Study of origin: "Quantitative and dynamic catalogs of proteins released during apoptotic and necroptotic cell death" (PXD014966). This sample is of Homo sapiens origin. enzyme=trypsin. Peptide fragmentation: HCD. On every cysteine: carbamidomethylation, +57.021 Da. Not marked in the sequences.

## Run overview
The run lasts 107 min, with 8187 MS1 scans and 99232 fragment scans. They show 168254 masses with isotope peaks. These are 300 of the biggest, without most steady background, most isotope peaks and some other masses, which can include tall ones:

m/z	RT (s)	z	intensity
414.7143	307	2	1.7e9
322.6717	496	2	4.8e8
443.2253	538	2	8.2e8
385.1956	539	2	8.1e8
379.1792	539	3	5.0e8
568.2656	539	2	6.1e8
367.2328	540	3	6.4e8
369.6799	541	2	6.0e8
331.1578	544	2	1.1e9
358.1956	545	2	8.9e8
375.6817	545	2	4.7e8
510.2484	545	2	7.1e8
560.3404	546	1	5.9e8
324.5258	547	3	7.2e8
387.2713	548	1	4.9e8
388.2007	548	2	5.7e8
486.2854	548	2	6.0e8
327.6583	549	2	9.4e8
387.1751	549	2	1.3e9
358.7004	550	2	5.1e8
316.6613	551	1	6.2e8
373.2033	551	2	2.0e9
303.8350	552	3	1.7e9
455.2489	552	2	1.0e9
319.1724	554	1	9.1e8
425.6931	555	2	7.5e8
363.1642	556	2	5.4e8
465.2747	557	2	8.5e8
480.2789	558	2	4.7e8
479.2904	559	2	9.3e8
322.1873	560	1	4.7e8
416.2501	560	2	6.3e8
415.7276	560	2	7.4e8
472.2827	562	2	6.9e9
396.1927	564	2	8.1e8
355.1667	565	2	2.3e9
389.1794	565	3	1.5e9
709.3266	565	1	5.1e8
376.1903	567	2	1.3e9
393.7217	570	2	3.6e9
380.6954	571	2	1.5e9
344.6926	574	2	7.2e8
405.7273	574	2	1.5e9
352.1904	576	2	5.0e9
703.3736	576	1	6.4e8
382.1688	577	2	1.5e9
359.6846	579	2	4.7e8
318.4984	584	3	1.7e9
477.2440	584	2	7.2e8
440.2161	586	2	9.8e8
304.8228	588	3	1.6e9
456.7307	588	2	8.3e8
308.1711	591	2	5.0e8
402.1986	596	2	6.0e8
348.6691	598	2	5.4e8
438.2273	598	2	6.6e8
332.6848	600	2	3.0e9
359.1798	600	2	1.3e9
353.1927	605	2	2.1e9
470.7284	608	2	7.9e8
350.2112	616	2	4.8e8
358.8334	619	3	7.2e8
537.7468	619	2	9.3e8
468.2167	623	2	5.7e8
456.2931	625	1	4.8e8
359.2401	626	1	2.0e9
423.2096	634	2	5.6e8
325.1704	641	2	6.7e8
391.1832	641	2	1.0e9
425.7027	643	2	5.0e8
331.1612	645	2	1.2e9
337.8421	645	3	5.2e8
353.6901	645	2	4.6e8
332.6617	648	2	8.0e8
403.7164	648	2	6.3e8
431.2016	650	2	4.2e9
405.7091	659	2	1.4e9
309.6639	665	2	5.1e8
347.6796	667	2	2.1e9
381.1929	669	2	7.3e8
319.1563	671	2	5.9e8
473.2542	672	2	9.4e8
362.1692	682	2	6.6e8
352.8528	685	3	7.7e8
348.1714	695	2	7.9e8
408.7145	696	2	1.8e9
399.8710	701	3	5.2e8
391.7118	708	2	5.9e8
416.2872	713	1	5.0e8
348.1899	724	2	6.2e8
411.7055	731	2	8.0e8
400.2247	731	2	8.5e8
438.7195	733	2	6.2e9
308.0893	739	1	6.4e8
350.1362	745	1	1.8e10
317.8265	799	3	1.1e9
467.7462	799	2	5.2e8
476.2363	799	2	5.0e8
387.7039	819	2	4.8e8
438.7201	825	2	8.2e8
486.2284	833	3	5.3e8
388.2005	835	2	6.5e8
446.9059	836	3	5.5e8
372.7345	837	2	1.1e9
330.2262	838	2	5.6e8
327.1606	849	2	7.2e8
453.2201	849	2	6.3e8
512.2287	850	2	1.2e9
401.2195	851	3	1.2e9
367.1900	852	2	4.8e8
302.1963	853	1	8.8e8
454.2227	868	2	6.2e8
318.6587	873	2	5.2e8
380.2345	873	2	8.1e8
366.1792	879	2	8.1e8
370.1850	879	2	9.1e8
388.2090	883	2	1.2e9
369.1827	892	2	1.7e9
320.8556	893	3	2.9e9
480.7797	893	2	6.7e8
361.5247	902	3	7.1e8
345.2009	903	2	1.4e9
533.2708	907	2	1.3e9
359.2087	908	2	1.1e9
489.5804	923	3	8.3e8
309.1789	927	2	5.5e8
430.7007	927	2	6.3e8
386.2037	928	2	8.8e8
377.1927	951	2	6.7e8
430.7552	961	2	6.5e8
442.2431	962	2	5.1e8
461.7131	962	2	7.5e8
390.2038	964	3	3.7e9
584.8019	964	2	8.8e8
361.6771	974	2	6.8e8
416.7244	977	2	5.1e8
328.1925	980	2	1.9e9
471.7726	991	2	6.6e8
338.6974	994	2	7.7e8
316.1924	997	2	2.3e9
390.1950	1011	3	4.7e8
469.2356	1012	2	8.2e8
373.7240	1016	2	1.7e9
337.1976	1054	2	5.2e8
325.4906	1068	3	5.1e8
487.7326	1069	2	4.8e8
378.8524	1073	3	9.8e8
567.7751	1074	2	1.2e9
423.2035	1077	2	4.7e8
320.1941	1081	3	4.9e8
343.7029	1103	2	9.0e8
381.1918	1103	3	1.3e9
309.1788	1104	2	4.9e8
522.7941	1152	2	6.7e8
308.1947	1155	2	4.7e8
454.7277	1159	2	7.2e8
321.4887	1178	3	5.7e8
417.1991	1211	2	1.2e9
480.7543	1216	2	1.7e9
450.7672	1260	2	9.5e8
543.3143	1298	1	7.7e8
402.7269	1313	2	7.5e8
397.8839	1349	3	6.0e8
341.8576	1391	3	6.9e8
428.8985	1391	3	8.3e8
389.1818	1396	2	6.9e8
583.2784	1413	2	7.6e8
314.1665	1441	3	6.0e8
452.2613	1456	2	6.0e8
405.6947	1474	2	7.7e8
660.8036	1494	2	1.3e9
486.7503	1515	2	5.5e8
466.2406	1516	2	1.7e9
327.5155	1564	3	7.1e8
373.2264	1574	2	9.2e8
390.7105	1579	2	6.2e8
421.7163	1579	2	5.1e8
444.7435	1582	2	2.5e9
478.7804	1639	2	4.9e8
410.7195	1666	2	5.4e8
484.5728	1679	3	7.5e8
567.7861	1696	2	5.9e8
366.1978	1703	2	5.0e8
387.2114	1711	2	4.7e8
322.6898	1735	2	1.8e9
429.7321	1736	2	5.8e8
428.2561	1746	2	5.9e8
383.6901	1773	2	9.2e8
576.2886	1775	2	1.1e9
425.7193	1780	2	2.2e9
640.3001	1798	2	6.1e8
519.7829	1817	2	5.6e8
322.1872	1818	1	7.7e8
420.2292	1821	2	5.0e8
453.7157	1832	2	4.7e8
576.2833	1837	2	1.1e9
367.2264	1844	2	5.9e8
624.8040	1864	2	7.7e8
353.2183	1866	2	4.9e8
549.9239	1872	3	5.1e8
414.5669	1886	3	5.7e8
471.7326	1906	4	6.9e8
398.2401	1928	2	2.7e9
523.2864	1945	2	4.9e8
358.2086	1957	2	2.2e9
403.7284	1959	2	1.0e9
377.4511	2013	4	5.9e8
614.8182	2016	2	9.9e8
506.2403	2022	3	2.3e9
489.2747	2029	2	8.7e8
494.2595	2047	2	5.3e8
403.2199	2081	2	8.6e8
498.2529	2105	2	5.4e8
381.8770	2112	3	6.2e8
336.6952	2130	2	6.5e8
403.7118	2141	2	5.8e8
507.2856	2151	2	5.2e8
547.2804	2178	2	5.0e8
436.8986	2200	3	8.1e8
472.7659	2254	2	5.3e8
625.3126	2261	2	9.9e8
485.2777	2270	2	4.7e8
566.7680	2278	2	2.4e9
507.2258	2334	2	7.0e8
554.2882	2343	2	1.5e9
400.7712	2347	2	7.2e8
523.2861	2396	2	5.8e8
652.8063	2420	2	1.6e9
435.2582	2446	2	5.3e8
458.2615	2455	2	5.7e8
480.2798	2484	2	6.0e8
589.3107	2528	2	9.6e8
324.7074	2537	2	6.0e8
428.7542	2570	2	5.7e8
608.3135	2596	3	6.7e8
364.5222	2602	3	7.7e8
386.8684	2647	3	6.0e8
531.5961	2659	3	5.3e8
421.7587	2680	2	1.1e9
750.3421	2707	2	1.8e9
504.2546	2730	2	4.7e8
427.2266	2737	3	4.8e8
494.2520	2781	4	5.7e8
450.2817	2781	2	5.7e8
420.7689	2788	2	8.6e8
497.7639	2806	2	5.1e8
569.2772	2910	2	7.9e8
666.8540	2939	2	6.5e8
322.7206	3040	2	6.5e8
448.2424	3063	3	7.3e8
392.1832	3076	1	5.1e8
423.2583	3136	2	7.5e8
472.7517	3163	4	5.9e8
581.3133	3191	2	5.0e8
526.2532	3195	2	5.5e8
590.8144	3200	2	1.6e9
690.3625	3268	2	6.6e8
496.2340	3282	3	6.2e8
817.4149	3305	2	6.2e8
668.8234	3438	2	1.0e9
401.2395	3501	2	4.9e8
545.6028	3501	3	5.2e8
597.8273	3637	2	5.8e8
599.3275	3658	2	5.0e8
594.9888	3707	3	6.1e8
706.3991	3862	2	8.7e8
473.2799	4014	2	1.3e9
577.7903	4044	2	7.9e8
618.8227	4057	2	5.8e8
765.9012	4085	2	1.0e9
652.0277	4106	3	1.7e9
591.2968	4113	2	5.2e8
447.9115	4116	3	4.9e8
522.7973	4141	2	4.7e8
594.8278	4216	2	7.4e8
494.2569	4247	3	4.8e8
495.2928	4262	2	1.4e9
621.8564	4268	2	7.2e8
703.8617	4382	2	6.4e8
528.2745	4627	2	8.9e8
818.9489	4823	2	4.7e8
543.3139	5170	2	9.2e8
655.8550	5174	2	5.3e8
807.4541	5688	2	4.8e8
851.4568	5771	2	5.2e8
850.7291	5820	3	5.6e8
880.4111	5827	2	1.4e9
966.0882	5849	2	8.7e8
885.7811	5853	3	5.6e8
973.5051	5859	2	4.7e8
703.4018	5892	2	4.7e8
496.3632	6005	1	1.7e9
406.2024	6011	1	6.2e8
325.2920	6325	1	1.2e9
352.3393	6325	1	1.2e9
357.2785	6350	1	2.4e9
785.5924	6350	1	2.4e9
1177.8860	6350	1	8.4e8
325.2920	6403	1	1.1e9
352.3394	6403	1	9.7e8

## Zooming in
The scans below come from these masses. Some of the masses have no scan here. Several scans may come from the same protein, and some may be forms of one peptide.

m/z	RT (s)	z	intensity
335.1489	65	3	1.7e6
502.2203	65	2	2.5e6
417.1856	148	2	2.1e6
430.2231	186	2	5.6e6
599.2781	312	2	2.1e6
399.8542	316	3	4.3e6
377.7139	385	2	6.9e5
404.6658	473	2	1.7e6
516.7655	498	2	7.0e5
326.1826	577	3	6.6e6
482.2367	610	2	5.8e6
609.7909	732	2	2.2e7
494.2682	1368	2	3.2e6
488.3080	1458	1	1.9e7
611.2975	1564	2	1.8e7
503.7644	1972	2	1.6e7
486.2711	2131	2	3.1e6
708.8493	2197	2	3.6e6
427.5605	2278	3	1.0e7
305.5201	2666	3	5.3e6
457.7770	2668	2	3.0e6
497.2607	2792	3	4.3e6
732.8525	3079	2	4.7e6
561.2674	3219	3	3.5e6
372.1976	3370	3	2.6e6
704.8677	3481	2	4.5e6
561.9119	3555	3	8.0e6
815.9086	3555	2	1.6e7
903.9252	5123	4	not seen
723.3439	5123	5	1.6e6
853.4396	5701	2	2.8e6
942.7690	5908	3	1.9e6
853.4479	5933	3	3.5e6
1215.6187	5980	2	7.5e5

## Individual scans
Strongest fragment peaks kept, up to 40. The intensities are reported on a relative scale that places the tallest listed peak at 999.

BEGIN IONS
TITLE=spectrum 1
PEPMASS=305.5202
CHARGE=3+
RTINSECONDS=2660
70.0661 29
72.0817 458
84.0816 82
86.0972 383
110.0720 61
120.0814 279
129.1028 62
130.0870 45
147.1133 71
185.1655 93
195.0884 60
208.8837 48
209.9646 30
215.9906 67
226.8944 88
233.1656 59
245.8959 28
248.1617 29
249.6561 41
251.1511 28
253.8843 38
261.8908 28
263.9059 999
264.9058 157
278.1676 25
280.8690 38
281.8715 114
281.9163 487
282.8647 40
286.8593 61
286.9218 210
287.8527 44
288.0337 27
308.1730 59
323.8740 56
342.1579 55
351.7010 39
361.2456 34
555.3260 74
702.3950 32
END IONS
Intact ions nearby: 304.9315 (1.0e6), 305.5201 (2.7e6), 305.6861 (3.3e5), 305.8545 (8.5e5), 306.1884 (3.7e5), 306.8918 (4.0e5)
Identified fragments:
147.1133	y1 +K
248.1617	y2 +T
361.2456	y3 +L
249.6561	y4(2+) +H
555.3260	y5 +G
278.1676	y5(2+)
702.3950	y6 +F
351.7010	y6(2+)
129.1028	y1-18
130.0870	y1-17
185.1655	a2
308.1730	int GHL
342.1579	int FGH
72.0817	immonium V
84.0816	immonium K-17
86.0972	immonium L/I
110.0720	immonium H
120.0814	immonium F
Interpretation: VLFGHLTK
Probability: 0.99

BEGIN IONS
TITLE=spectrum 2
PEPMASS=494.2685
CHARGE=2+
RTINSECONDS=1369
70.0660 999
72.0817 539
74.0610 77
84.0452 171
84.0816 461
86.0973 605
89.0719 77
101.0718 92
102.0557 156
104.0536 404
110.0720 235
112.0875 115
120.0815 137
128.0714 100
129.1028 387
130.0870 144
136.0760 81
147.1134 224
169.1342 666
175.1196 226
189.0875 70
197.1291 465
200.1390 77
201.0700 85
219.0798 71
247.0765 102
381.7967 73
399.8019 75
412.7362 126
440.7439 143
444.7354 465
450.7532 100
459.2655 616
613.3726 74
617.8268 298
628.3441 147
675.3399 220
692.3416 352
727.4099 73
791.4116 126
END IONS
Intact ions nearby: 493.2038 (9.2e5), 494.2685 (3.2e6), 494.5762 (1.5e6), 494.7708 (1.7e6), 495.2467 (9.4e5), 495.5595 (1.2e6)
Identified fragments:
147.1134	y1 +K
692.3416	y6
791.4116	y7 +V
444.7354	y8(2+) +P
197.1291	b2 +VP
129.1028	y1-18
130.0870	y1-17
628.3441	y6-64
727.4099	y7-64
412.7362	y8-64(2+)
169.1342	a2
70.0660	immonium P
72.0817	immonium V
84.0452	immonium Q-17
84.0816	immonium K-17
101.0718	immonium Q
104.0536	immonium M
Interpretation: VPVGVQM[Oxidation]NK
Probability: 0.99

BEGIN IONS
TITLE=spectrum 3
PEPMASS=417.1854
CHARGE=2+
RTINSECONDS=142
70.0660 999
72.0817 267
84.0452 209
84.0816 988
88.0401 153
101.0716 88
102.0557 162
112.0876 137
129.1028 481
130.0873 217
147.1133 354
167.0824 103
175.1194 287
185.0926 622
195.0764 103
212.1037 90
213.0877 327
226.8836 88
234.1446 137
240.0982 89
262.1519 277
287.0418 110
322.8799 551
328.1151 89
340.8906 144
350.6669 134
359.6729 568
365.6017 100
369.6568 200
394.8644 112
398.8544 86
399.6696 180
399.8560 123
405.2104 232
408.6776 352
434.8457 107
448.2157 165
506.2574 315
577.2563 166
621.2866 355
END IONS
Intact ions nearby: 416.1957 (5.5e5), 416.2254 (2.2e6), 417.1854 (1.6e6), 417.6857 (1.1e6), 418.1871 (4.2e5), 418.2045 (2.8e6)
Identified fragments:
147.1133	y1 +K
234.1446	y2 +S
405.2104	y4 +GN
506.2574	y5 +T
621.2866	y6 +D
359.6729	y7(2+) +P
213.0877	b2 +DP
328.1151	b3 +D
129.1028	y1-18
130.0873	y1-17
350.6669	y7-18(2+)
195.0764	b2-18
88.0401	a1
185.0926	a2
408.6776	precursor-17(2+)
70.0660	immonium P
84.0816	immonium K-17
Interpretation: DPDTGNSK
Probability: 0.99

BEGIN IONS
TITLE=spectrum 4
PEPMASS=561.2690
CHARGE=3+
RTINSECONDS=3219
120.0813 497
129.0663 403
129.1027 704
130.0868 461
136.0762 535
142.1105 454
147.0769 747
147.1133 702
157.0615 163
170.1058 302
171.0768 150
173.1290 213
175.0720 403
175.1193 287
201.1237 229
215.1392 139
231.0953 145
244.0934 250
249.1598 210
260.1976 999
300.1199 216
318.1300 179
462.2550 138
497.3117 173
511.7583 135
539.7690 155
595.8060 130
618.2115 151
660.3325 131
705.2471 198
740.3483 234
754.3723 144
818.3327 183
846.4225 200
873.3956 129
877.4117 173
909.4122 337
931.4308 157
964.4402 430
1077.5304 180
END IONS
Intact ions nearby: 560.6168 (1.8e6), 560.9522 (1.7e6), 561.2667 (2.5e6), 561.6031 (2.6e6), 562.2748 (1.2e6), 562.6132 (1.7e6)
Identified fragments:
147.1133	y1 +K
260.1976	y2 +I
462.2550	y4 +SD
740.3483	y6 +YD
877.4117	y7 +H
964.4402	y8 +S
1077.5304	y9 +L
595.8060	y10(2+) +L
660.3325	y11(2+) +E
754.3723	y13(2+) +ST
175.0720	b2 +SS
129.1027	y1-18
130.0868	y1-17
157.0615	b2-18
244.0934	b3-18
147.0769	a2
173.1290	int LS-28
201.1237	int LS
300.1199	int STE-18
318.1300	int STE
136.0762	immonium Y
Interpretation: SSSTELLSHYDSDIK
Probability: 0.99

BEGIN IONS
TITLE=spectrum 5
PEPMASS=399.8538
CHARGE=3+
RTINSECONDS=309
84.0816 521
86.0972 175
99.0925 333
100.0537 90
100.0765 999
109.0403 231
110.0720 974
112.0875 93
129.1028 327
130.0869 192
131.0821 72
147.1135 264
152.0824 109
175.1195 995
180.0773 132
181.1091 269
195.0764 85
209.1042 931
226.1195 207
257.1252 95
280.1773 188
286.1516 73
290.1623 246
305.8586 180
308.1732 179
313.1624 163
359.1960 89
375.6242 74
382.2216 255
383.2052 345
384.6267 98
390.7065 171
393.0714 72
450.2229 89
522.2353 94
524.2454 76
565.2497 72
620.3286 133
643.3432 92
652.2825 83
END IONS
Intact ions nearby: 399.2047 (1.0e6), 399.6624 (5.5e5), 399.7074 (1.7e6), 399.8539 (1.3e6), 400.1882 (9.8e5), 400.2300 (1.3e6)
Identified fragments:
147.1135	y1 +K
450.2229	y4 +TSD
565.2497	y5 +D
652.2825	y6 +S
129.1028	y1-18
130.0869	y1-17
84.0816	immonium K-17
86.0972	immonium L/I
110.0720	immonium H
Interpretation: LHHSASDTSDK
Probability: 0.90

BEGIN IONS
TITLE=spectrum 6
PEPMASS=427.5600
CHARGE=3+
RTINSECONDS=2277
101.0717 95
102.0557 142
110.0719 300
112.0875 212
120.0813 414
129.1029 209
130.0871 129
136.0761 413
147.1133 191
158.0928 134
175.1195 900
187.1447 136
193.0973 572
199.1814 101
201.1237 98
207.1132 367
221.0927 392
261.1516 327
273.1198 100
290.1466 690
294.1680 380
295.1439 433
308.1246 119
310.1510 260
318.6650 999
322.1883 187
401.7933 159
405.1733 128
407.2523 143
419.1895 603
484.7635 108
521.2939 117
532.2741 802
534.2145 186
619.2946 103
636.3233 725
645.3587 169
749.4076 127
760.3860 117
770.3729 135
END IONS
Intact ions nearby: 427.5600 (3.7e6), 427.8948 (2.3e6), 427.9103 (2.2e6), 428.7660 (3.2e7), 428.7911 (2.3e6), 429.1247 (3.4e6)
Identified fragments:
175.1195	y1 +R
290.1466	y2 +D
419.1895	y3 +E
532.2741	y4 +L
645.3587	y5 +L
760.3860	y6 +D
294.1680	b2 +RH
407.2523	b3 +L
521.2939	b4 +N
261.1516	b4(2+)
636.3233	b5 +D
318.6650	b5(2+)
749.4076	b6 +L
158.0928	y1-17
273.1198	y2-17
619.2946	b5-17
310.1510	b5-17(2+)
102.0557	immonium E
110.0719	immonium H
112.0875	immonium R-17
Interpretation: RHLNDLLEDR
Probability: 0.99

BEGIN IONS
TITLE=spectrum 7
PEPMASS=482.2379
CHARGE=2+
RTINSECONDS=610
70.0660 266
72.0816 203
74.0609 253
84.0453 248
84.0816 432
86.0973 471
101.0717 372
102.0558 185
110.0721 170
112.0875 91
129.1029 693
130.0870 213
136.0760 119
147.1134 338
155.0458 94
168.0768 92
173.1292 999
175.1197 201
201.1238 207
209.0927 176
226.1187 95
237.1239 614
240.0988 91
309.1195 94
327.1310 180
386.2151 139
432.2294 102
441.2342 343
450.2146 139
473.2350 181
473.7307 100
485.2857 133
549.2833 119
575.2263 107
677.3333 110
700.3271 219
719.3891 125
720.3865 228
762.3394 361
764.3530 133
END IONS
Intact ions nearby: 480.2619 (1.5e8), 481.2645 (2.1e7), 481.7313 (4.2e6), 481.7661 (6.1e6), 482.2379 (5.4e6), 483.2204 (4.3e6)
Identified fragments:
175.1197	y1 +R
450.2146	y3 +QM[Oxidation]
549.2833	y4 +V
677.3333	y6 +GA
386.2151	y3-64
485.2857	y4-64
168.0768	b2-18
327.1310	b4-17
101.0717	a1
473.2350	precursor-18(2+)
473.7307	precursor-17(2+)
72.0816	immonium V
74.0609	immonium T
84.0453	immonium Q-17
112.0875	immonium R-17
Interpretation: QGTGAVQM[Oxidation]R
Probability: 0.99

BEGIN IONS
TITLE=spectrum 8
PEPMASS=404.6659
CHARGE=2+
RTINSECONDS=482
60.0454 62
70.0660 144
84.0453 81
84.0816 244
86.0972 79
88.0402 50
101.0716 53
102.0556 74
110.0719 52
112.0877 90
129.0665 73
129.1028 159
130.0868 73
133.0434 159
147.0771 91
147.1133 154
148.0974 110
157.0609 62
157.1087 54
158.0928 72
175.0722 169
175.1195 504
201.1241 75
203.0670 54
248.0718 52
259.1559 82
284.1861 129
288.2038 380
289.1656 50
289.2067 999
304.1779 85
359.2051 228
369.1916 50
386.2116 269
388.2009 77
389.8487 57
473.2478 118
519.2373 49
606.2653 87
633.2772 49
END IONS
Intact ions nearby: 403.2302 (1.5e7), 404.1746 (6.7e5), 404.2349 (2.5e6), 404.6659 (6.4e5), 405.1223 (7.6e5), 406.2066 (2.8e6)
Identified fragments:
175.1195	y1 +R
359.2051	y3 +PS
519.2373	y4 +C
606.2653	y5 +S
203.0670	b2 +DS
157.1087	y1-18
158.0928	y1-17
88.0402	a1
175.0722	a2
60.0454	immonium S
70.0660	immonium P
112.0877	immonium R-17
133.0434	immonium C(cam)
Interpretation: DSSCPSR
Probability: 0.95

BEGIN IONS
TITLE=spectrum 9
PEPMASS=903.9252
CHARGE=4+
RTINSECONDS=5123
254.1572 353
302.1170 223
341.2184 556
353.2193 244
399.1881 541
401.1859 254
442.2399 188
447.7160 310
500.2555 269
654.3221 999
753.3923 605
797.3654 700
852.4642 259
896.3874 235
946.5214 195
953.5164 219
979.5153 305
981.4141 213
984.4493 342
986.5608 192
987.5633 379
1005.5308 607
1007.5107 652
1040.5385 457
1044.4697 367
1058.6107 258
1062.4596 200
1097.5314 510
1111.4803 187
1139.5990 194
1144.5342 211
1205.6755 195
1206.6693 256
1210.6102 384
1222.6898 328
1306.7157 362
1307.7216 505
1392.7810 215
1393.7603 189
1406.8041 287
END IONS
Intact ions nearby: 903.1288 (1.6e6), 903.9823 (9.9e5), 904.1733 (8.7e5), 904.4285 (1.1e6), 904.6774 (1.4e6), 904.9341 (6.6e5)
Identified fragments:
442.2399	y4
654.3221	y6 +PD
753.3923	y7 +V
852.4642	y8 +V
953.5164	y9 +T
1040.5385	y10 +S
1139.5990	y11 +V
254.1572	b2 +RP
797.3654	b6
399.1881	b6(2+)
447.7160	b7(2+) +P
1007.5107	b8 +L
1144.5342	b10-17
979.5153	a8
353.2193	int VPGV
Interpretation: RPHDYQPLPGMSENPSVYVPGVVSTVVPDSAHK with an iron(III) ion in place of three protons (+52.911 Da) (unlocalised)
Probability: 0.40
Next best: none of these, probability 0.60

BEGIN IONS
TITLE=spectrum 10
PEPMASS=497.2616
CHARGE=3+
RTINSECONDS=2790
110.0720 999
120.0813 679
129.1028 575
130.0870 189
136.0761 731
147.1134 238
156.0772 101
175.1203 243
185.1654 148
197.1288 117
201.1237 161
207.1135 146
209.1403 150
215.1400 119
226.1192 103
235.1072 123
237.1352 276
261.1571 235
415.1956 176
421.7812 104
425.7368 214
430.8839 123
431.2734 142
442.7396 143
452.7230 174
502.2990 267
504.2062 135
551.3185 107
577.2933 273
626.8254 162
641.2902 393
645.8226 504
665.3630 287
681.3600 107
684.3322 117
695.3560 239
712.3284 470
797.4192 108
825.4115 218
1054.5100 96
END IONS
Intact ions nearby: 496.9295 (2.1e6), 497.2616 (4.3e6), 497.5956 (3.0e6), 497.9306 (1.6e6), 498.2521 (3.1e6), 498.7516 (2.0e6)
Identified fragments:
147.1134	y1 +K
261.1571	y2 +N
502.2990	y5 +AAV
665.3630	y6 +Y
415.1956	b3 +REE
641.2902	b5 +PE
712.3284	b6 +A
825.4115	b7 +L
129.1028	y1-18
130.0870	y1-17
684.3322	a6
797.4192	a7
136.0761	immonium Y
Interpretation: REEPEALYAAVNK
Probability: 0.99

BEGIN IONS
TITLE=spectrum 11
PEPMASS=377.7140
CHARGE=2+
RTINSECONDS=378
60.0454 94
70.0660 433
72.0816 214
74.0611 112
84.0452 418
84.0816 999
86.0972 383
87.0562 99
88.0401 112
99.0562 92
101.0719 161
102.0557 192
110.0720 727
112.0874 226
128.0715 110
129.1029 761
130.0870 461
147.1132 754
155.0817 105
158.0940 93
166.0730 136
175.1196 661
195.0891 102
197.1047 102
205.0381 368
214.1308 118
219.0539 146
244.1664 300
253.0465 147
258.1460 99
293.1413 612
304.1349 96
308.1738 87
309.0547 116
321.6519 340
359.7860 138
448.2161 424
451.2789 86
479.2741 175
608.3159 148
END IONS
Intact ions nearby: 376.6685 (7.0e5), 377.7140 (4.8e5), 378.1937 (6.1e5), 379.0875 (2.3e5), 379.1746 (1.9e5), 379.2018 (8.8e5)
Identified fragments:
147.1132	y1 +K
214.1308	b2 +GR
479.2741	b5 +PPA
608.3159	b6 +E
129.1029	y1-18
130.0870	y1-17
258.1460	y2-18
197.1047	b2-17
451.2789	a5
70.0660	immonium P
84.0452	immonium E-18
84.0816	immonium K-17
102.0557	immonium E
112.0874	immonium R-17
Interpretation: GRPPAEK
Probability: 0.80
Next best: none of these, probability 0.20

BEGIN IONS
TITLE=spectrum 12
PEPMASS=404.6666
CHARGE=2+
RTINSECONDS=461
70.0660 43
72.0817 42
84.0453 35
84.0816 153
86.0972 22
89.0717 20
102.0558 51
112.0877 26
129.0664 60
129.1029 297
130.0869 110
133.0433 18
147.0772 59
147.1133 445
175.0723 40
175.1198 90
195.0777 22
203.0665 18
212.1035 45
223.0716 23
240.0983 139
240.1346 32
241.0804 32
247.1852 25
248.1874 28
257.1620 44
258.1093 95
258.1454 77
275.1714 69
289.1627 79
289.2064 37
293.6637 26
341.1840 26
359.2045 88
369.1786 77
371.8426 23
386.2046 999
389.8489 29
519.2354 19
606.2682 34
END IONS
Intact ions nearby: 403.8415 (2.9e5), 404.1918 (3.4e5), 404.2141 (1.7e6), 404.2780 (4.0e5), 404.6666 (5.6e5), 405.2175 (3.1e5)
Same precursor as scan 8 and at about the same time. The peaks in common include that scan's b2, y1, y3, y4 and y5.
Identified fragments:
175.1198	y1 +R
359.2045	y3 +PS
519.2354	y4 +C
606.2682	y5 +S
203.0665	b2 +DS
175.0723	a2
70.0660	immonium P
112.0877	immonium R-17
133.0433	immonium C(cam)
Interpretation: DSSCPSR
Probability: 0.90

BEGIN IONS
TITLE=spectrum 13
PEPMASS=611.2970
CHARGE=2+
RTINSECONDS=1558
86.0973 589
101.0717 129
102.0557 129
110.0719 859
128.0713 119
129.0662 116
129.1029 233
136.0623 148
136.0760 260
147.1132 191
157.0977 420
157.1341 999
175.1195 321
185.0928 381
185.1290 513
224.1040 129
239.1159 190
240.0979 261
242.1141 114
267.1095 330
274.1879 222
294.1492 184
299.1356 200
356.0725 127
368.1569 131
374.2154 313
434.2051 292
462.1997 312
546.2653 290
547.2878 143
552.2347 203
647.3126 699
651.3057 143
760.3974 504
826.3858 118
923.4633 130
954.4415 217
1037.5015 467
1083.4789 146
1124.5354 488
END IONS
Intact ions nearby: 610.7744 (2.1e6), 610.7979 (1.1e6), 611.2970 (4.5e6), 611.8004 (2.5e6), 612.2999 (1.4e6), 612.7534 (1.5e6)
Identified fragments:
175.1195	y1 +R
374.2154	y3 +QA
546.2653	y5 +GD
647.3126	y6 +T
760.3974	y7 +I
923.4633	y8 +Y
1037.5015	y10 +GG
1124.5354	y11 +S
185.0928	b2 +PS
242.1141	b3 +G
299.1356	b4 +G
462.1997	b5 +Y
224.1040	b3-18
157.0977	a2
434.2051	a5
86.0973	immonium L/I
101.0717	immonium Q
136.0760	immonium Y
Interpretation: PSGGYITGDQAR
Probability: 0.99

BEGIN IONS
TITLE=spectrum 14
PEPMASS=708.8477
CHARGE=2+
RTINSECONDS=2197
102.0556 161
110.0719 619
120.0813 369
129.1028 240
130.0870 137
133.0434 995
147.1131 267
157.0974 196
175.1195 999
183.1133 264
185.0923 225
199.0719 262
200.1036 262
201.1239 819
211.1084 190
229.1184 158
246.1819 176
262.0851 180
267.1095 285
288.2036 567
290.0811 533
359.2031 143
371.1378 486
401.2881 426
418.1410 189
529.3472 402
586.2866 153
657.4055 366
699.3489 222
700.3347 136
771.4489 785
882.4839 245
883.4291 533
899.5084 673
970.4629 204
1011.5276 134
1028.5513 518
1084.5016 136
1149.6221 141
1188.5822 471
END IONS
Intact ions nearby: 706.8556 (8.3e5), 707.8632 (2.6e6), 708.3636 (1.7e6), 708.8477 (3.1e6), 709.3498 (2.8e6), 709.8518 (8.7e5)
Identified fragments:
175.1195	y1 +R
288.2036	y2 +L
401.2881	y3 +L
529.3472	y4 +Q
657.4055	y5 +Q
771.4489	y6 +N
899.5084	y7 +Q
1028.5513	y8 +E
1188.5822	y9 +C
229.1184	b2 +EV
882.4839	y7-17
1011.5276	y8-17
586.2866	y9-17(2+)
211.1084	b2-18
371.1378	b3-18
102.0556	a1
201.1239	a2
700.3347	precursor-17(2+)
262.0851	int CE-28
290.0811	int CE
418.1410	int CEQ
133.0434	immonium C(cam)
Interpretation: EVCEQNQQLLR
Probability: 0.99

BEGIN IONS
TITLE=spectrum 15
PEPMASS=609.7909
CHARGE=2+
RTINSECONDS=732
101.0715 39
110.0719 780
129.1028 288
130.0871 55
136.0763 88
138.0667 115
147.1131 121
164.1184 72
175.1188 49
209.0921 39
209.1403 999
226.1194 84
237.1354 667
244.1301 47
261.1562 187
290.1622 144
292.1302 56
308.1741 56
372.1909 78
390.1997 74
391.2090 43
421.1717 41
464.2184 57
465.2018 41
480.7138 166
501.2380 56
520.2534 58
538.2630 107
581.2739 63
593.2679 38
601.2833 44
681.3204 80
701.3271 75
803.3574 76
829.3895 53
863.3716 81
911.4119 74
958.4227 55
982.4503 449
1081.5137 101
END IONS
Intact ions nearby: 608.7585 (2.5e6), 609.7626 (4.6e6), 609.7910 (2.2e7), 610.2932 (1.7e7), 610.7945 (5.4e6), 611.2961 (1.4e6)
Identified fragments:
147.1131	y1 +K
261.1562	y2 +N
390.1997	y3 +E
681.3204	y5 +YQ
911.4119	y7 +TE
982.4503	y8 +A
1081.5137	y9 +V
237.1354	b2 +HV
308.1741	b3 +A
538.2630	b5 +TE
701.3271	b6 +Y
829.3895	b7 +Q
958.4227	b8 +E
129.1028	y1-18
130.0871	y1-17
244.1301	y2-17
372.1909	y3-18
290.1622	b3-18
391.2090	b4-18
520.2534	b5-18
209.1403	a2
601.2833	precursor-17(2+)
292.1302	int YQ
421.1717	int EYQ
465.2018	int ATEY
101.0715	immonium Q
110.0719	immonium H
136.0763	immonium Y
Interpretation: HVATEYQENK
Probability: 0.99

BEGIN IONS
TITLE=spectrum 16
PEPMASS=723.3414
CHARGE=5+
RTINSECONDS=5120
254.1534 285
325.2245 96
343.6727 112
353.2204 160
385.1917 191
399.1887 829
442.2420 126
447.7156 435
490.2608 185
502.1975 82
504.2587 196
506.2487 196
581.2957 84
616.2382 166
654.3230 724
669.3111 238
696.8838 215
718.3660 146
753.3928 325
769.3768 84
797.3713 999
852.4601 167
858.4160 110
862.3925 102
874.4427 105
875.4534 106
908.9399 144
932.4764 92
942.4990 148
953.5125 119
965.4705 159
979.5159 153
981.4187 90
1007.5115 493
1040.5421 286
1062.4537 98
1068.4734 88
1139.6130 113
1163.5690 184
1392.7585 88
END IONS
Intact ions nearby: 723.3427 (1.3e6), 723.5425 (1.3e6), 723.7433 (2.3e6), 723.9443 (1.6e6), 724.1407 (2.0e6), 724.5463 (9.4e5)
Identified fragments:
442.2420	y4
654.3230	y6 +PD
753.3928	y7 +V
852.4601	y8 +V
953.5125	y9 +T
1040.5421	y10 +S
1139.6130	y11 +V
1392.7585	y14 +PGV
696.8838	y14(2+)
506.2487	b4
669.3111	b5 +Y
797.3713	b6 +Q
399.1887	b6(2+)
447.7156	b7(2+) +P
1007.5115	b8 +L
504.2587	b8(2+)
581.2957	b10(2+) +PG
769.3768	a6
979.5159	a8
353.2204	int VPGV
Interpretation: RPHDYQPLPGMSENPSVYVPGVVSTVVPDSAHK, carrying an iron(III) ion in place of three protons (+52.911 Da) at an undetermined site
Probability: 0.40
Next best: none of these, probability 0.60

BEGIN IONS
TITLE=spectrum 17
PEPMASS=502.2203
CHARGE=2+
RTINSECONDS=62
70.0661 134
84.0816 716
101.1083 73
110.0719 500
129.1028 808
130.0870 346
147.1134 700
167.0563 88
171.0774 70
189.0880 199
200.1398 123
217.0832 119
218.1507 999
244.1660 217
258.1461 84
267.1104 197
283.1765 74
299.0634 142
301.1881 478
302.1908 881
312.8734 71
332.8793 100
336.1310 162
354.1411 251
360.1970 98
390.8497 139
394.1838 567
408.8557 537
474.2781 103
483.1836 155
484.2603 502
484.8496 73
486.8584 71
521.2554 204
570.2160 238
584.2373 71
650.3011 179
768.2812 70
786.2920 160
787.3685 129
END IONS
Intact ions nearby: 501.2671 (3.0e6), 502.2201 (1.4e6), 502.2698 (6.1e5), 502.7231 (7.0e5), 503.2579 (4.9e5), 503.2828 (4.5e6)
Identified fragments:
147.1134	y1 +K
218.1507	y2 +A
521.2554	y5 +TSD
650.3011	y6 +E
787.3685	y7 +H
394.1838	y7(2+)
217.0832	b2 +SE
354.1411	b3 +H
483.1836	b4 +E
584.2373	b5 +T
336.1310	b6(2+) +S
786.2920	b7 +D
129.1028	y1-18
130.0870	y1-17
200.1398	y2-18
768.2812	b7-18
189.0880	a2
267.1104	int EH
84.0816	immonium K-17
101.1083	immonium K
110.0719	immonium H
Interpretation: SEHETSDAK
Probability: 0.99

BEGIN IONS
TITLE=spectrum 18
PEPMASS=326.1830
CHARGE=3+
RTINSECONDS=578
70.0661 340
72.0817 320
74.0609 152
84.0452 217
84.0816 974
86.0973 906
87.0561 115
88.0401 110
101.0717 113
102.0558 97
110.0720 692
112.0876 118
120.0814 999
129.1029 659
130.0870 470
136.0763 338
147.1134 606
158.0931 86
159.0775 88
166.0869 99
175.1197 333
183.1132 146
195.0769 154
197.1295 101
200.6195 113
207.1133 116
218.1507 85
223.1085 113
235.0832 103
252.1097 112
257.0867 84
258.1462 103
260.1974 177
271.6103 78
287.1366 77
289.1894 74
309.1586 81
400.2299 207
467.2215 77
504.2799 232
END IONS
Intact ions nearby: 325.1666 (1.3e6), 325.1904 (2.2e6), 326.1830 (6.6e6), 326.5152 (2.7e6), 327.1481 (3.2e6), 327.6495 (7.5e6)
Identified fragments:
147.1134	y1 +K
74.0609	y1(2+)
260.1974	y2 +L
252.1097	b2 +NH
129.1029	y1-18
130.0870	y1-17
235.0832	b2-17
87.0561	a1
84.0452	immonium Q-17
84.0816	immonium K-17
86.0973	immonium L/I
101.0717	immonium Q
110.0720	immonium H
Interpretation: NHSQHILK
Probability: 0.85
Next best: none of these, probability 0.15

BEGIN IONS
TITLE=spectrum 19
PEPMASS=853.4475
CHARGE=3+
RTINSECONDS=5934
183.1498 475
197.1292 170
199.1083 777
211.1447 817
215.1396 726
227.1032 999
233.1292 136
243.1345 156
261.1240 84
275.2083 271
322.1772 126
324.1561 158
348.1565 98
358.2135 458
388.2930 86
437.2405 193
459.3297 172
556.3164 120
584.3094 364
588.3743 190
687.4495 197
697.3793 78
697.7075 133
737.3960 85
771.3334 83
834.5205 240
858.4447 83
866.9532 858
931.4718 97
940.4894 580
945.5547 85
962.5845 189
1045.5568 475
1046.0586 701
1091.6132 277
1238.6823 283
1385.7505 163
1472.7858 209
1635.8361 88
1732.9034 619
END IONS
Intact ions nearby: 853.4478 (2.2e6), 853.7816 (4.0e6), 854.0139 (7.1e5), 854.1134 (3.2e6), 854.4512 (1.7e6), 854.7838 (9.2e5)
Identified fragments:
275.2083	y2 +KK
388.2930	y3 +I
459.3297	y4 +A
588.3743	y5 +E
1091.6132	y9
1238.6823	y10 +F
1385.7505	y11 +F
1472.7858	y12 +S
1635.8361	y13 +Y
1732.9034	y14 +P
866.9532	y14(2+)
940.4894	y15(2+) +F
1045.5568	y17(2+) +PL
243.1345	b2 +EL
858.4447	y14-17(2+)
322.1772	b3-18
215.1396	a2
183.1498	int LP-28
199.1083	int PE-28
211.1447	int LP
227.1032	int PE
233.1292	int PY-28
261.1240	int PY
324.1561	int PEP
348.1565	int PYS
358.2135	int PLF
437.2405	int LPEP
584.3094	int PEPLF
771.3334	int PYSFFE
1046.0586	y17(2+) M+1
Interpretation: ELPEPLFPYSFFEQFVEAIKK
Probability: 0.99

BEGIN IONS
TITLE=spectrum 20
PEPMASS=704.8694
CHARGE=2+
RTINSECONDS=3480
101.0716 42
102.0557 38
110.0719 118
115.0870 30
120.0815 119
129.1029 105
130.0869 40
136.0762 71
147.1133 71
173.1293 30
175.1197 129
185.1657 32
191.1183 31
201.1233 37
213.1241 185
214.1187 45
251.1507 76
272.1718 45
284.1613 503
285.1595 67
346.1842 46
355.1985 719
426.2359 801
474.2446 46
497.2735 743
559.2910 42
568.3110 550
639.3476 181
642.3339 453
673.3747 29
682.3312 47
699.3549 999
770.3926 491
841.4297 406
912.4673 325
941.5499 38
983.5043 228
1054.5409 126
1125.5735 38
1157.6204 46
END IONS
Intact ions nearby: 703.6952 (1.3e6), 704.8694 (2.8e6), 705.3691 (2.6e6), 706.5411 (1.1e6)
Identified fragments:
175.1197	y1 +R
346.1842	y4 +GGG
474.2446	y6 +GA
642.3339	y8 +PA
699.3549	y9 +G
770.3926	y10 +A
841.4297	y11 +A
912.4673	y12 +A
983.5043	y13 +A
1054.5409	y14 +A
1125.5735	y15 +A
213.1241	b2 +[Acetyl]-AV
284.1613	b3 +A
355.1985	b4 +A
426.2359	b5 +A
497.2735	b6 +A
568.3110	b7 +A
639.3476	b8 +A
682.3312	y9-17
214.1187	int AAA
Interpretation: [Acetyl]-AVAAAAAAAGPAGAGGGR
Probability: 0.99

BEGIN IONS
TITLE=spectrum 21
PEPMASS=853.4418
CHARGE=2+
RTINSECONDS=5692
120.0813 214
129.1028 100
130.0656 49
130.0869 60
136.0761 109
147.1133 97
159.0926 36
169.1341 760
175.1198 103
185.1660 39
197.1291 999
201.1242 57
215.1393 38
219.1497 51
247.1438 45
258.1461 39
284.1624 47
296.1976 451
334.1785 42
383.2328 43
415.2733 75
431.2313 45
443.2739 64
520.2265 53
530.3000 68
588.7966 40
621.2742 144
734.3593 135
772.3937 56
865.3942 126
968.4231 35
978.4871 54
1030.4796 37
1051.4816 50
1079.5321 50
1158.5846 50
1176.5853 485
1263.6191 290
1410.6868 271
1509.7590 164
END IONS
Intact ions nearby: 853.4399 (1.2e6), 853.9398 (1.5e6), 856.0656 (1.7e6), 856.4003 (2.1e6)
Identified fragments:
147.1133	y1 +K
520.2265	y4 +DEE
621.2742	y5 +T
734.3593	y6 +L
865.3942	y7 +M
978.4871	y8 +L
1079.5321	y9 +T
1176.5853	y10 +P
588.7966	y10(2+)
1263.6191	y11 +S
1410.6868	y12 +F
1509.7590	y13 +V
197.1291	b2 +PV
296.1976	b3 +V
530.3000	b5 +FS
129.1028	y1-18
130.0869	y1-17
258.1461	y2-18
1158.5846	y10-18
169.1341	a2
215.1393	int TL
219.1497	int VF-28
247.1438	int VF
334.1785	int VFS
431.2313	int VFSP
120.0813	immonium F
Interpretation: PVVFSPTLMLTDEEK
Probability: 0.99

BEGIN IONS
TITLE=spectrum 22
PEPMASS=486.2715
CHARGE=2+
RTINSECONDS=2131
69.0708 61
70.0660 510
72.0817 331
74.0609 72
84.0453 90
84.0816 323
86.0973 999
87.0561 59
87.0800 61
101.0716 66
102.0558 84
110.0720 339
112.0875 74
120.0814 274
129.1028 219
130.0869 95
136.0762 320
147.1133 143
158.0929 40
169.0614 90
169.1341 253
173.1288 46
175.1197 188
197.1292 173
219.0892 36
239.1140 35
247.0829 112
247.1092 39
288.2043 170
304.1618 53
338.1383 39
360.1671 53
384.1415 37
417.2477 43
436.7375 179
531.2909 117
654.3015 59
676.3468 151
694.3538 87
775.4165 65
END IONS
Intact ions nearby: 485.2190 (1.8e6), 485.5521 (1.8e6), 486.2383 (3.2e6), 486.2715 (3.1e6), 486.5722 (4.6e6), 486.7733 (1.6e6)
Compared with scan 2, the neutral mass is about 15.99 Da lighter. Shared peaks include that scan's b2 and y1. Shifted by that mass, divided by the ion's charge: that scan's y6 to 676.3468, y7 to 775.4165, y8(2+) to 436.7375.
Identified fragments:
147.1133	y1 +K
676.3468	y6
775.4165	y7 +V
436.7375	y8(2+) +P
197.1292	b2 +VP
129.1028	y1-18
130.0869	y1-17
169.1341	a2
70.0660	immonium P
72.0817	immonium V
84.0453	immonium Q-17
84.0816	immonium K-17
87.0561	immonium N
101.0716	immonium Q
Interpretation: VPVGVQMNK
Probability: 0.99

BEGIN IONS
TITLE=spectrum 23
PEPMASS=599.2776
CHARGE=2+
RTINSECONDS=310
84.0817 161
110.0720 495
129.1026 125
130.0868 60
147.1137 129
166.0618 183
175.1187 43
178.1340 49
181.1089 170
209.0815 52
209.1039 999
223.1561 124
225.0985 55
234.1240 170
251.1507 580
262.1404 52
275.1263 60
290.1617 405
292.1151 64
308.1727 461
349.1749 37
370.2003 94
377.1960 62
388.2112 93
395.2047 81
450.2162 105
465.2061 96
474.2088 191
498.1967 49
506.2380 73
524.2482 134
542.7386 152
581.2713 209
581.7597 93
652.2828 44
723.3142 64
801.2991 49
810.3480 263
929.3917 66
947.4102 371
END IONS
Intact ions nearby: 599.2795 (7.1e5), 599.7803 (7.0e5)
The same neutral mass as scan 5, in a different charge state and at about the same time. Shared peaks include scan 5's y1, y4 and y6.
Identified fragments:
147.1137	y1 +K
262.1404	y2 +D
349.1749	y3 +S
450.2162	y4 +T
652.2828	y6 +SD
723.3142	y7 +A
810.3480	y8 +S
947.4102	y9 +H
474.2088	y9(2+)
542.7386	y10(2+) +H
251.1507	b2 +LH
388.2112	b3 +H
129.1026	y1-18
130.0868	y1-17
929.3917	y9-18
465.2061	y9-18(2+)
370.2003	b3-18
223.1561	a2
225.0985	int HS
275.1263	int HH
84.0817	immonium K-17
110.0720	immonium H
Interpretation: LHHSASDTSDK
Probability: 0.99

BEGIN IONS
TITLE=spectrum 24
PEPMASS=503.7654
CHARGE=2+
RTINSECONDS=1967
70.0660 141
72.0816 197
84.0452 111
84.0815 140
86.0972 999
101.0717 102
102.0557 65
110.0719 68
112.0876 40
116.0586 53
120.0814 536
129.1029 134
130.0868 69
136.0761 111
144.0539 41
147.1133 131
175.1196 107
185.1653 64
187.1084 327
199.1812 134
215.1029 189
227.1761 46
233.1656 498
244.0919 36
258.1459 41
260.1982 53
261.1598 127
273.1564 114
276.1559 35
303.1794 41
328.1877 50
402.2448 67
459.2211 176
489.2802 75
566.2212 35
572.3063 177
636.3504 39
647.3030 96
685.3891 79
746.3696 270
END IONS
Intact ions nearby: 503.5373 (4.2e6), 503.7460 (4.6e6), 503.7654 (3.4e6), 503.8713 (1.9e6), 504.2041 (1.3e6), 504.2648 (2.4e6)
Identified fragments:
147.1133	y1 +K
276.1559	y2 +E
647.3030	y5 +NQE
746.3696	y6 +V
261.1598	b2 +FI
129.1029	y1-18
130.0868	y1-17
258.1459	y2-18
233.1656	a2
72.0816	immonium V
84.0452	immonium E-18
84.0815	immonium K-17
86.0972	immonium L/I
101.0717	immonium Q
102.0557	immonium E
120.0814	immonium F
Interpretation: FIVNQEEK
Probability: 0.98

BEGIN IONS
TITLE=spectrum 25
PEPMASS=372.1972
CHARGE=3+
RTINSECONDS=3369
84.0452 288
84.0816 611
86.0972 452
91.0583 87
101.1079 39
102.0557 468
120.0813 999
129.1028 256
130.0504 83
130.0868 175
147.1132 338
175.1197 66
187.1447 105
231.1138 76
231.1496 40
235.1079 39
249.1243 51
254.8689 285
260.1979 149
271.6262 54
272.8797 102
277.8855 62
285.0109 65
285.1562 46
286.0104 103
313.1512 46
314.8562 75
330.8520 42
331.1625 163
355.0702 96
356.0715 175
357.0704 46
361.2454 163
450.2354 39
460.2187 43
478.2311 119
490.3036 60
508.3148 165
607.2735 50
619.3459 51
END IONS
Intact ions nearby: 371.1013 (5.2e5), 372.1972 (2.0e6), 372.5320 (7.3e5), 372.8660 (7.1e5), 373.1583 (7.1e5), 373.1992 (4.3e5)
Identified fragments:
147.1132	y1 +K
260.1979	y2 +L
361.2454	y3 +T
508.3148	y4 +F
450.2354	y7(2+) +DFE
331.1625	b3 +KSD
478.2311	b4 +F
607.2735	b5 +E
129.1028	y1-18
130.0868	y1-17
490.3036	y4-18
619.3459	y5-18
313.1512	b3-18
460.2187	b4-18
101.1079	a1
231.1138	int FT-18
249.1243	int FT
84.0452	immonium E-18
84.0816	immonium K-17
86.0972	immonium L/I
102.0557	immonium E
120.0813	immonium F
Interpretation: KSDFEFTLK
Probability: 0.99

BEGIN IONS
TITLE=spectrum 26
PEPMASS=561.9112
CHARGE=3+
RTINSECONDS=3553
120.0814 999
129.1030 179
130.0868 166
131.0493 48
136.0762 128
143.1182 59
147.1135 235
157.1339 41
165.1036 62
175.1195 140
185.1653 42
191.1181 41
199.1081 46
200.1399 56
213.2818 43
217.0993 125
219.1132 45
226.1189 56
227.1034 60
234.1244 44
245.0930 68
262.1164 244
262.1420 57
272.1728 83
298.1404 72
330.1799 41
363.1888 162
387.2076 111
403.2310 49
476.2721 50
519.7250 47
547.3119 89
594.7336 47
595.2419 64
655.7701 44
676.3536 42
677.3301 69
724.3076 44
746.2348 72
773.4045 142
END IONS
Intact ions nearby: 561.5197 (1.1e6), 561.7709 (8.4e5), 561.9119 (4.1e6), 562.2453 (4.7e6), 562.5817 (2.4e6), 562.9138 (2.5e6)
Identified fragments: -
Interpretation: no confident match

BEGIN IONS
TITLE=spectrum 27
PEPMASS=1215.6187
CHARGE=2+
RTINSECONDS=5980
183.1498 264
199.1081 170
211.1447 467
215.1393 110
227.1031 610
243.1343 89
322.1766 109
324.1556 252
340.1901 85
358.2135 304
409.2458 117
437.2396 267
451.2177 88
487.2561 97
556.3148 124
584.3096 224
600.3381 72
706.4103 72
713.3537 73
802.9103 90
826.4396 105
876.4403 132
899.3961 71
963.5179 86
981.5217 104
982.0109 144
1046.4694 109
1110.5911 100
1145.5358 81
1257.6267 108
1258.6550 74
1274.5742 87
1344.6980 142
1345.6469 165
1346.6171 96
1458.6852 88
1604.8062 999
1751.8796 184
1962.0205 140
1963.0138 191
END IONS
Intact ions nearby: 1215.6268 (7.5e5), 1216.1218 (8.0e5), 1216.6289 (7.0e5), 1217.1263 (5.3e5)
Compared with scan 19, the neutral mass is about 128.10 Da lighter. Recurring here: that scan's b2. Moved by the same mass, divided by the ion's charge: scan 19's y9 to 963.5179 (y8 here), y10 to 1110.5911 (y9 here), y12 to 1344.6980 (y11 here), y14 to 1604.8062 (y13 here), y14(2+) to 802.9103 (y13(2+) here).
Identified fragments:
706.4103	y6
963.5179	y8 +EQ
1110.5911	y9 +F
1344.6980	y11 +SF
1604.8062	y13 +PY
802.9103	y13(2+)
1751.8796	y14 +F
876.4403	y14(2+)
1962.0205	y16 +PL
981.5217	y16(2+)
243.1343	b2 +EL
340.1901	b3 +P
826.4396	b7
322.1766	b3-18
451.2177	b4-18
215.1393	a2
324.1556	int PEP
358.2135	int PLF
437.2396	int LPEP
487.2561	int EPLF
584.3096	int PEPLF
1963.0138	y16 M+1
Interpretation: ELPEPLFPYSFFEQFVEAIK
Probability: 0.99

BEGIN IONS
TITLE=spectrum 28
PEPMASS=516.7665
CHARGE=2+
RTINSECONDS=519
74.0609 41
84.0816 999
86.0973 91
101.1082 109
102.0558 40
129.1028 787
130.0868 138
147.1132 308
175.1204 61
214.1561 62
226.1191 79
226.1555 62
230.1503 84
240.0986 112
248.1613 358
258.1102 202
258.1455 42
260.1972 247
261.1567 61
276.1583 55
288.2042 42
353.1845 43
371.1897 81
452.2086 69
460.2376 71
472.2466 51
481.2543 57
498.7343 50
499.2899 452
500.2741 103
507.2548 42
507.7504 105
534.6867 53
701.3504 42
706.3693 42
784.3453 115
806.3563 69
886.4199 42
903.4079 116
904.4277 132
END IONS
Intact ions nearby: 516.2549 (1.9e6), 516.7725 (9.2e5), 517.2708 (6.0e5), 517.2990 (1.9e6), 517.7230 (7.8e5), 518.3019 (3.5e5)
Identified fragments:
147.1132	y1 +K
261.1567	y2 +N
904.4277	y9
230.1503	b2 +KT
701.3504	b7
886.4199	b9 +AN
129.1028	y1-18
130.0868	y1-17
101.1082	a1
74.0609	immonium T
84.0816	immonium K-17
102.0558	immonium E
Interpretation: KTEEAAAANK
Probability: 0.90

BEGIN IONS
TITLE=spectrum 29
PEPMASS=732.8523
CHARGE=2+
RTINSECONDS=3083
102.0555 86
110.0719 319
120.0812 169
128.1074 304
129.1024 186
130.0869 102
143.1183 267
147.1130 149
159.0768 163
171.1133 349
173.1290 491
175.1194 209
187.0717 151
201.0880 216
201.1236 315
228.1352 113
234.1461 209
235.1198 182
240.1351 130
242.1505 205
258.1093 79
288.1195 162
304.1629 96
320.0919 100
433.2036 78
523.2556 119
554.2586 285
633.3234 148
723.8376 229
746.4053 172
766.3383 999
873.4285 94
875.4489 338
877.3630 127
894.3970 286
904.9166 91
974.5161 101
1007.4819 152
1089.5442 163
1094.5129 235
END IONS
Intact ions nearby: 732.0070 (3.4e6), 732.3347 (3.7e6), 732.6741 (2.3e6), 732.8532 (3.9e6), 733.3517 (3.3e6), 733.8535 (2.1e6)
Identified fragments:
175.1194	y1 +R
304.1629	y2 +E
554.2586	y4 +YS
766.3383	y6 +PD
894.3970	y7 +Q
1007.4819	y8 +L
1094.5129	y9 +S
171.1133	b2 +GL
242.1505	b3 +A
877.3630	y7-17
143.1183	a2
173.1290	int SL-28
201.0880	int AE
201.1236	int SL
288.1195	int AES
102.0555	immonium E
Interpretation: GLAESLQPDYSER
Probability: 0.99

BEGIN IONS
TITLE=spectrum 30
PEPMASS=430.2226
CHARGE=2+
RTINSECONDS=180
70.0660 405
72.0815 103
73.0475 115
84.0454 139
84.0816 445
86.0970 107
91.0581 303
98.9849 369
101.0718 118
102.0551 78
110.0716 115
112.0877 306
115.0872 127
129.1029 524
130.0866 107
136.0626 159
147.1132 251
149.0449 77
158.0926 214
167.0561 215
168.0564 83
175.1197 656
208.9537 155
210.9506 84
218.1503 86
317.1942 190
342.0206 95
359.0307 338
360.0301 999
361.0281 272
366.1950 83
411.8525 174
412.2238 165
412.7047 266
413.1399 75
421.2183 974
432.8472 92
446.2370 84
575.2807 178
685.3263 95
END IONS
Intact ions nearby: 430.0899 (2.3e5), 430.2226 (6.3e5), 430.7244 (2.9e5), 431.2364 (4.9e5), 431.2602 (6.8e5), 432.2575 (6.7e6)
Identified fragments:
175.1197	y1 +R
317.1942	y3 +AA
446.2370	y4 +E
575.2807	y5 +E
366.1950	y6(2+) +R
685.3263	b6
158.0926	y1-17
101.0718	a1
421.2183	precursor-18(2+)
84.0454	immonium E-18
102.0551	immonium E
112.0877	immonium R-17
Interpretation: QREEAAR
Probability: 0.90

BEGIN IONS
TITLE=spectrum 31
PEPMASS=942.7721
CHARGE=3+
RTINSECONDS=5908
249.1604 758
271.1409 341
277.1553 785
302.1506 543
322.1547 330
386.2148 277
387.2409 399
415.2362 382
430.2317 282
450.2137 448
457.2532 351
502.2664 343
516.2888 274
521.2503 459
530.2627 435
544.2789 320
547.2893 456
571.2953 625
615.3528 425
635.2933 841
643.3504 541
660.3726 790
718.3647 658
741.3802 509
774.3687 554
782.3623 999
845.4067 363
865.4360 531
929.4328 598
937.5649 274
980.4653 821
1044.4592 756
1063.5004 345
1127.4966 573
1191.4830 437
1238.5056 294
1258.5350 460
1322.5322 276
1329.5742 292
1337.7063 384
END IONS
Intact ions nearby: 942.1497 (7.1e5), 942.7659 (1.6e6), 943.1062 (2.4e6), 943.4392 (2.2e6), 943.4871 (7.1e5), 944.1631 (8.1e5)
Identified fragments:
322.1547	y2 +M[Oxidation]R
450.2137	y3 +Q
521.2503	y4 +A
635.2933	y5 +N
782.3623	y6 +F
929.4328	y7 +F
1044.4592	y8 +D
1191.4830	y9 +M[Oxidation]
1322.5322	y10 +M
277.1553	b2 +LY
547.2893	b5 +VGN
660.3726	b6 +I
386.2148	y3-64
457.2532	y4-64
571.2953	y5-64
718.3647	y6-64
865.4360	y7-64
980.4653	y8-64
1127.4966	y9-64
1258.5350	y10-64
1329.5742	y11-64
415.2362	b4-18
530.2627	b5-17
643.3504	b6-17
249.1604	a2
271.1409	int VGN
302.1506	int PFG
Interpretation: LYVGNIPFGITEEAMM[Oxidation]DFFNAQM[Oxidation]R
Probability: 0.95
Next best: LYVGNIPFGITEEAM[Oxidation]MDFFNAQM[Oxidation]R, probability 0.05
Same sequence; the site is what is uncertain.

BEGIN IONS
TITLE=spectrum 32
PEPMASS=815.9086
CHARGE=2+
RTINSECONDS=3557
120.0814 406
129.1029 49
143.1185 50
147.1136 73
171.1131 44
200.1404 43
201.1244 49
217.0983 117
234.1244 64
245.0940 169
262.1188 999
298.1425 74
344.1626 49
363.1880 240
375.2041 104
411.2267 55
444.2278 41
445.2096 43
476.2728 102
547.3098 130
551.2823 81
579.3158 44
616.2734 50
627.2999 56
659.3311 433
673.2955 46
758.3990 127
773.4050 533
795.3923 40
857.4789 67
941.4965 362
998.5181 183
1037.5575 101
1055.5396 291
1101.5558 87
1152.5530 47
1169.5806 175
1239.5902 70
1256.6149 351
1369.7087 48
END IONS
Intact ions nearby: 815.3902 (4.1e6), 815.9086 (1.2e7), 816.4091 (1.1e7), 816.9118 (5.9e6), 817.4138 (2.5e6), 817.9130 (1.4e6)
Identified fragments:
147.1136	y1 +K
363.1880	y3 +TD
476.2728	y4 +I
547.3098	y5 +A
773.4050	y7 +PE
941.4965	y9 +PA
998.5181	y10 +G
1055.5396	y11 +G
1169.5806	y12 +N
1256.6149	y13 +S
1369.7087	y14 +I
262.1188	b2 +FN
375.2041	b3 +I
129.1029	y1-18
659.3311	y6-17
1152.5530	y12-17
1239.5902	y13-17
245.0940	b2-17
444.2278	b4-18
445.2096	b4-17
616.2734	b6-17
673.2955	b7-17
234.1244	a2
201.1244	int IS
298.1425	int APE
411.2267	int PEAI
579.3158	int PAPEAI
627.2999	int PEAITD
120.0814	immonium F
Interpretation: FNISNGGPAPEAITDK
Probability: 0.99

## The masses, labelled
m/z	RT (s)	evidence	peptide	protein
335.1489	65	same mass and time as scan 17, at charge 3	SEHETSDAK	USP8
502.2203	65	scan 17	SEHETSDAK	USP8
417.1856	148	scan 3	DPDTGNSK	SF3B4
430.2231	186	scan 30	QREEAAR	PDAP1
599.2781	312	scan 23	LHHSASDTSDK	ARHGAP15
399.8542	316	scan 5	LHHSASDTSDK	ARHGAP15
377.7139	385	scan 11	GRPPAEK (uncertain)	SMARCA2 (or a close relative), if the peptide is right
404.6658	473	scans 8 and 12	DSSCPSR	ARHGAP15
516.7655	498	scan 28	KTEEAAAANK	KIF4A (or a close relative)
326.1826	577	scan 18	NHSQHILK	ARHGAP15
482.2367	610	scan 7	QGTGAVQM[Oxidation]R	ARHGAP15
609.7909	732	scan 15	HVATEYQENK	KIF4A
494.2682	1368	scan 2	VPVGVQM[Oxidation]NK	EMB
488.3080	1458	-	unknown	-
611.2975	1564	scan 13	PSGGYITGDQAR	ITSN2
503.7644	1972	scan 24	FIVNQEEK	ARHGAP15
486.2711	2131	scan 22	VPVGVQMNK	EMB
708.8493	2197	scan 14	EVCEQNQQLLR	KIF4A
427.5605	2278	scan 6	RHLNDLLEDR	KIF4A (or a close relative)
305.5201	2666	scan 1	VLFGHLTK	ARHGAP15
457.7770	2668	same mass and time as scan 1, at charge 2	VLFGHLTK	ARHGAP15
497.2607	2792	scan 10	REEPEALYAAVNK	ITSN2
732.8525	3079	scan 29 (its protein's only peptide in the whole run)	GLAESLQPDYSER	IL2RG (rests on one peptide)
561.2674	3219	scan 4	SSSTELLSHYDSDIK	ARHGAP15
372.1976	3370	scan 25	KSDFEFTLK	KIF4A (or a close relative)
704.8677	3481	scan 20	[Acetyl]-AVAAAAAAAGPAGAGGGR	SNTB1
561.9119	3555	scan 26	unknown	-
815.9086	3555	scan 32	FNISNGGPAPEAITDK	PGM1
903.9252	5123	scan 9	RPHDYQPLPGMSENPSVYVPGVVSTVVPDSAHK with an iron(III) ion in place of three protons (+52.911 Da) (unlocalised) (only a guess)	U2AF2, if the peptide is right
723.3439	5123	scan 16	RPHDYQPLPGMSENPSVYVPGVVSTVVPDSAHK plus an iron(III) ion in place of three protons (+52.911 Da), site not determined (only a guess)	U2AF2, if the peptide is right
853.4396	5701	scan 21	PVVFSPTLMLTDEEK	USP8
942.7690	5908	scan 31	LYVGNIPFGITEEAMM[Oxidation]DFFNAQM[Oxidation]R (site uncertain)	U2AF2
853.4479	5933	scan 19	ELPEPLFPYSFFEQFVEAIKK	ARHGAP15
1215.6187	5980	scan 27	ELPEPLFPYSFFEQFVEAIK	ARHGAP15

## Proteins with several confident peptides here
- Scans 1, 4, 5, 7, 8, 12, 18, 19, 23, 24 and 27: 9 peptides of Rho GTPase-activating protein 15 (ARHGAP15, Q53QZ3). These scans cover residues 19-27, 62-69, 194-200, 210-224, 238-248, 330-337, 361-381 and 408-415 of its 475 residues.
- Scans 6, 14, 15, 25 and 28: 5 peptides of Chromosome-associated kinesin KIF4A (KIF4A, O95239). These scans cover residues 129-137, 703-712, 762-771, 975-985 and 1195-1204 of its 1232 residues. 3 of the peptides could also come from a close relative.
- Scans 10 and 13: 2 peptides of Intersectin-2 (ITSN2, Q9NZM3). These scans cover residues 35-46 and 961-973 of its 1697 residues.
- Scans 17 and 21: 2 peptides of Ubiquitin carboxyl-terminal hydrolase 8 (USP8, P40818). These scans cover residues 448-462 and 557-565 of its 1118 residues.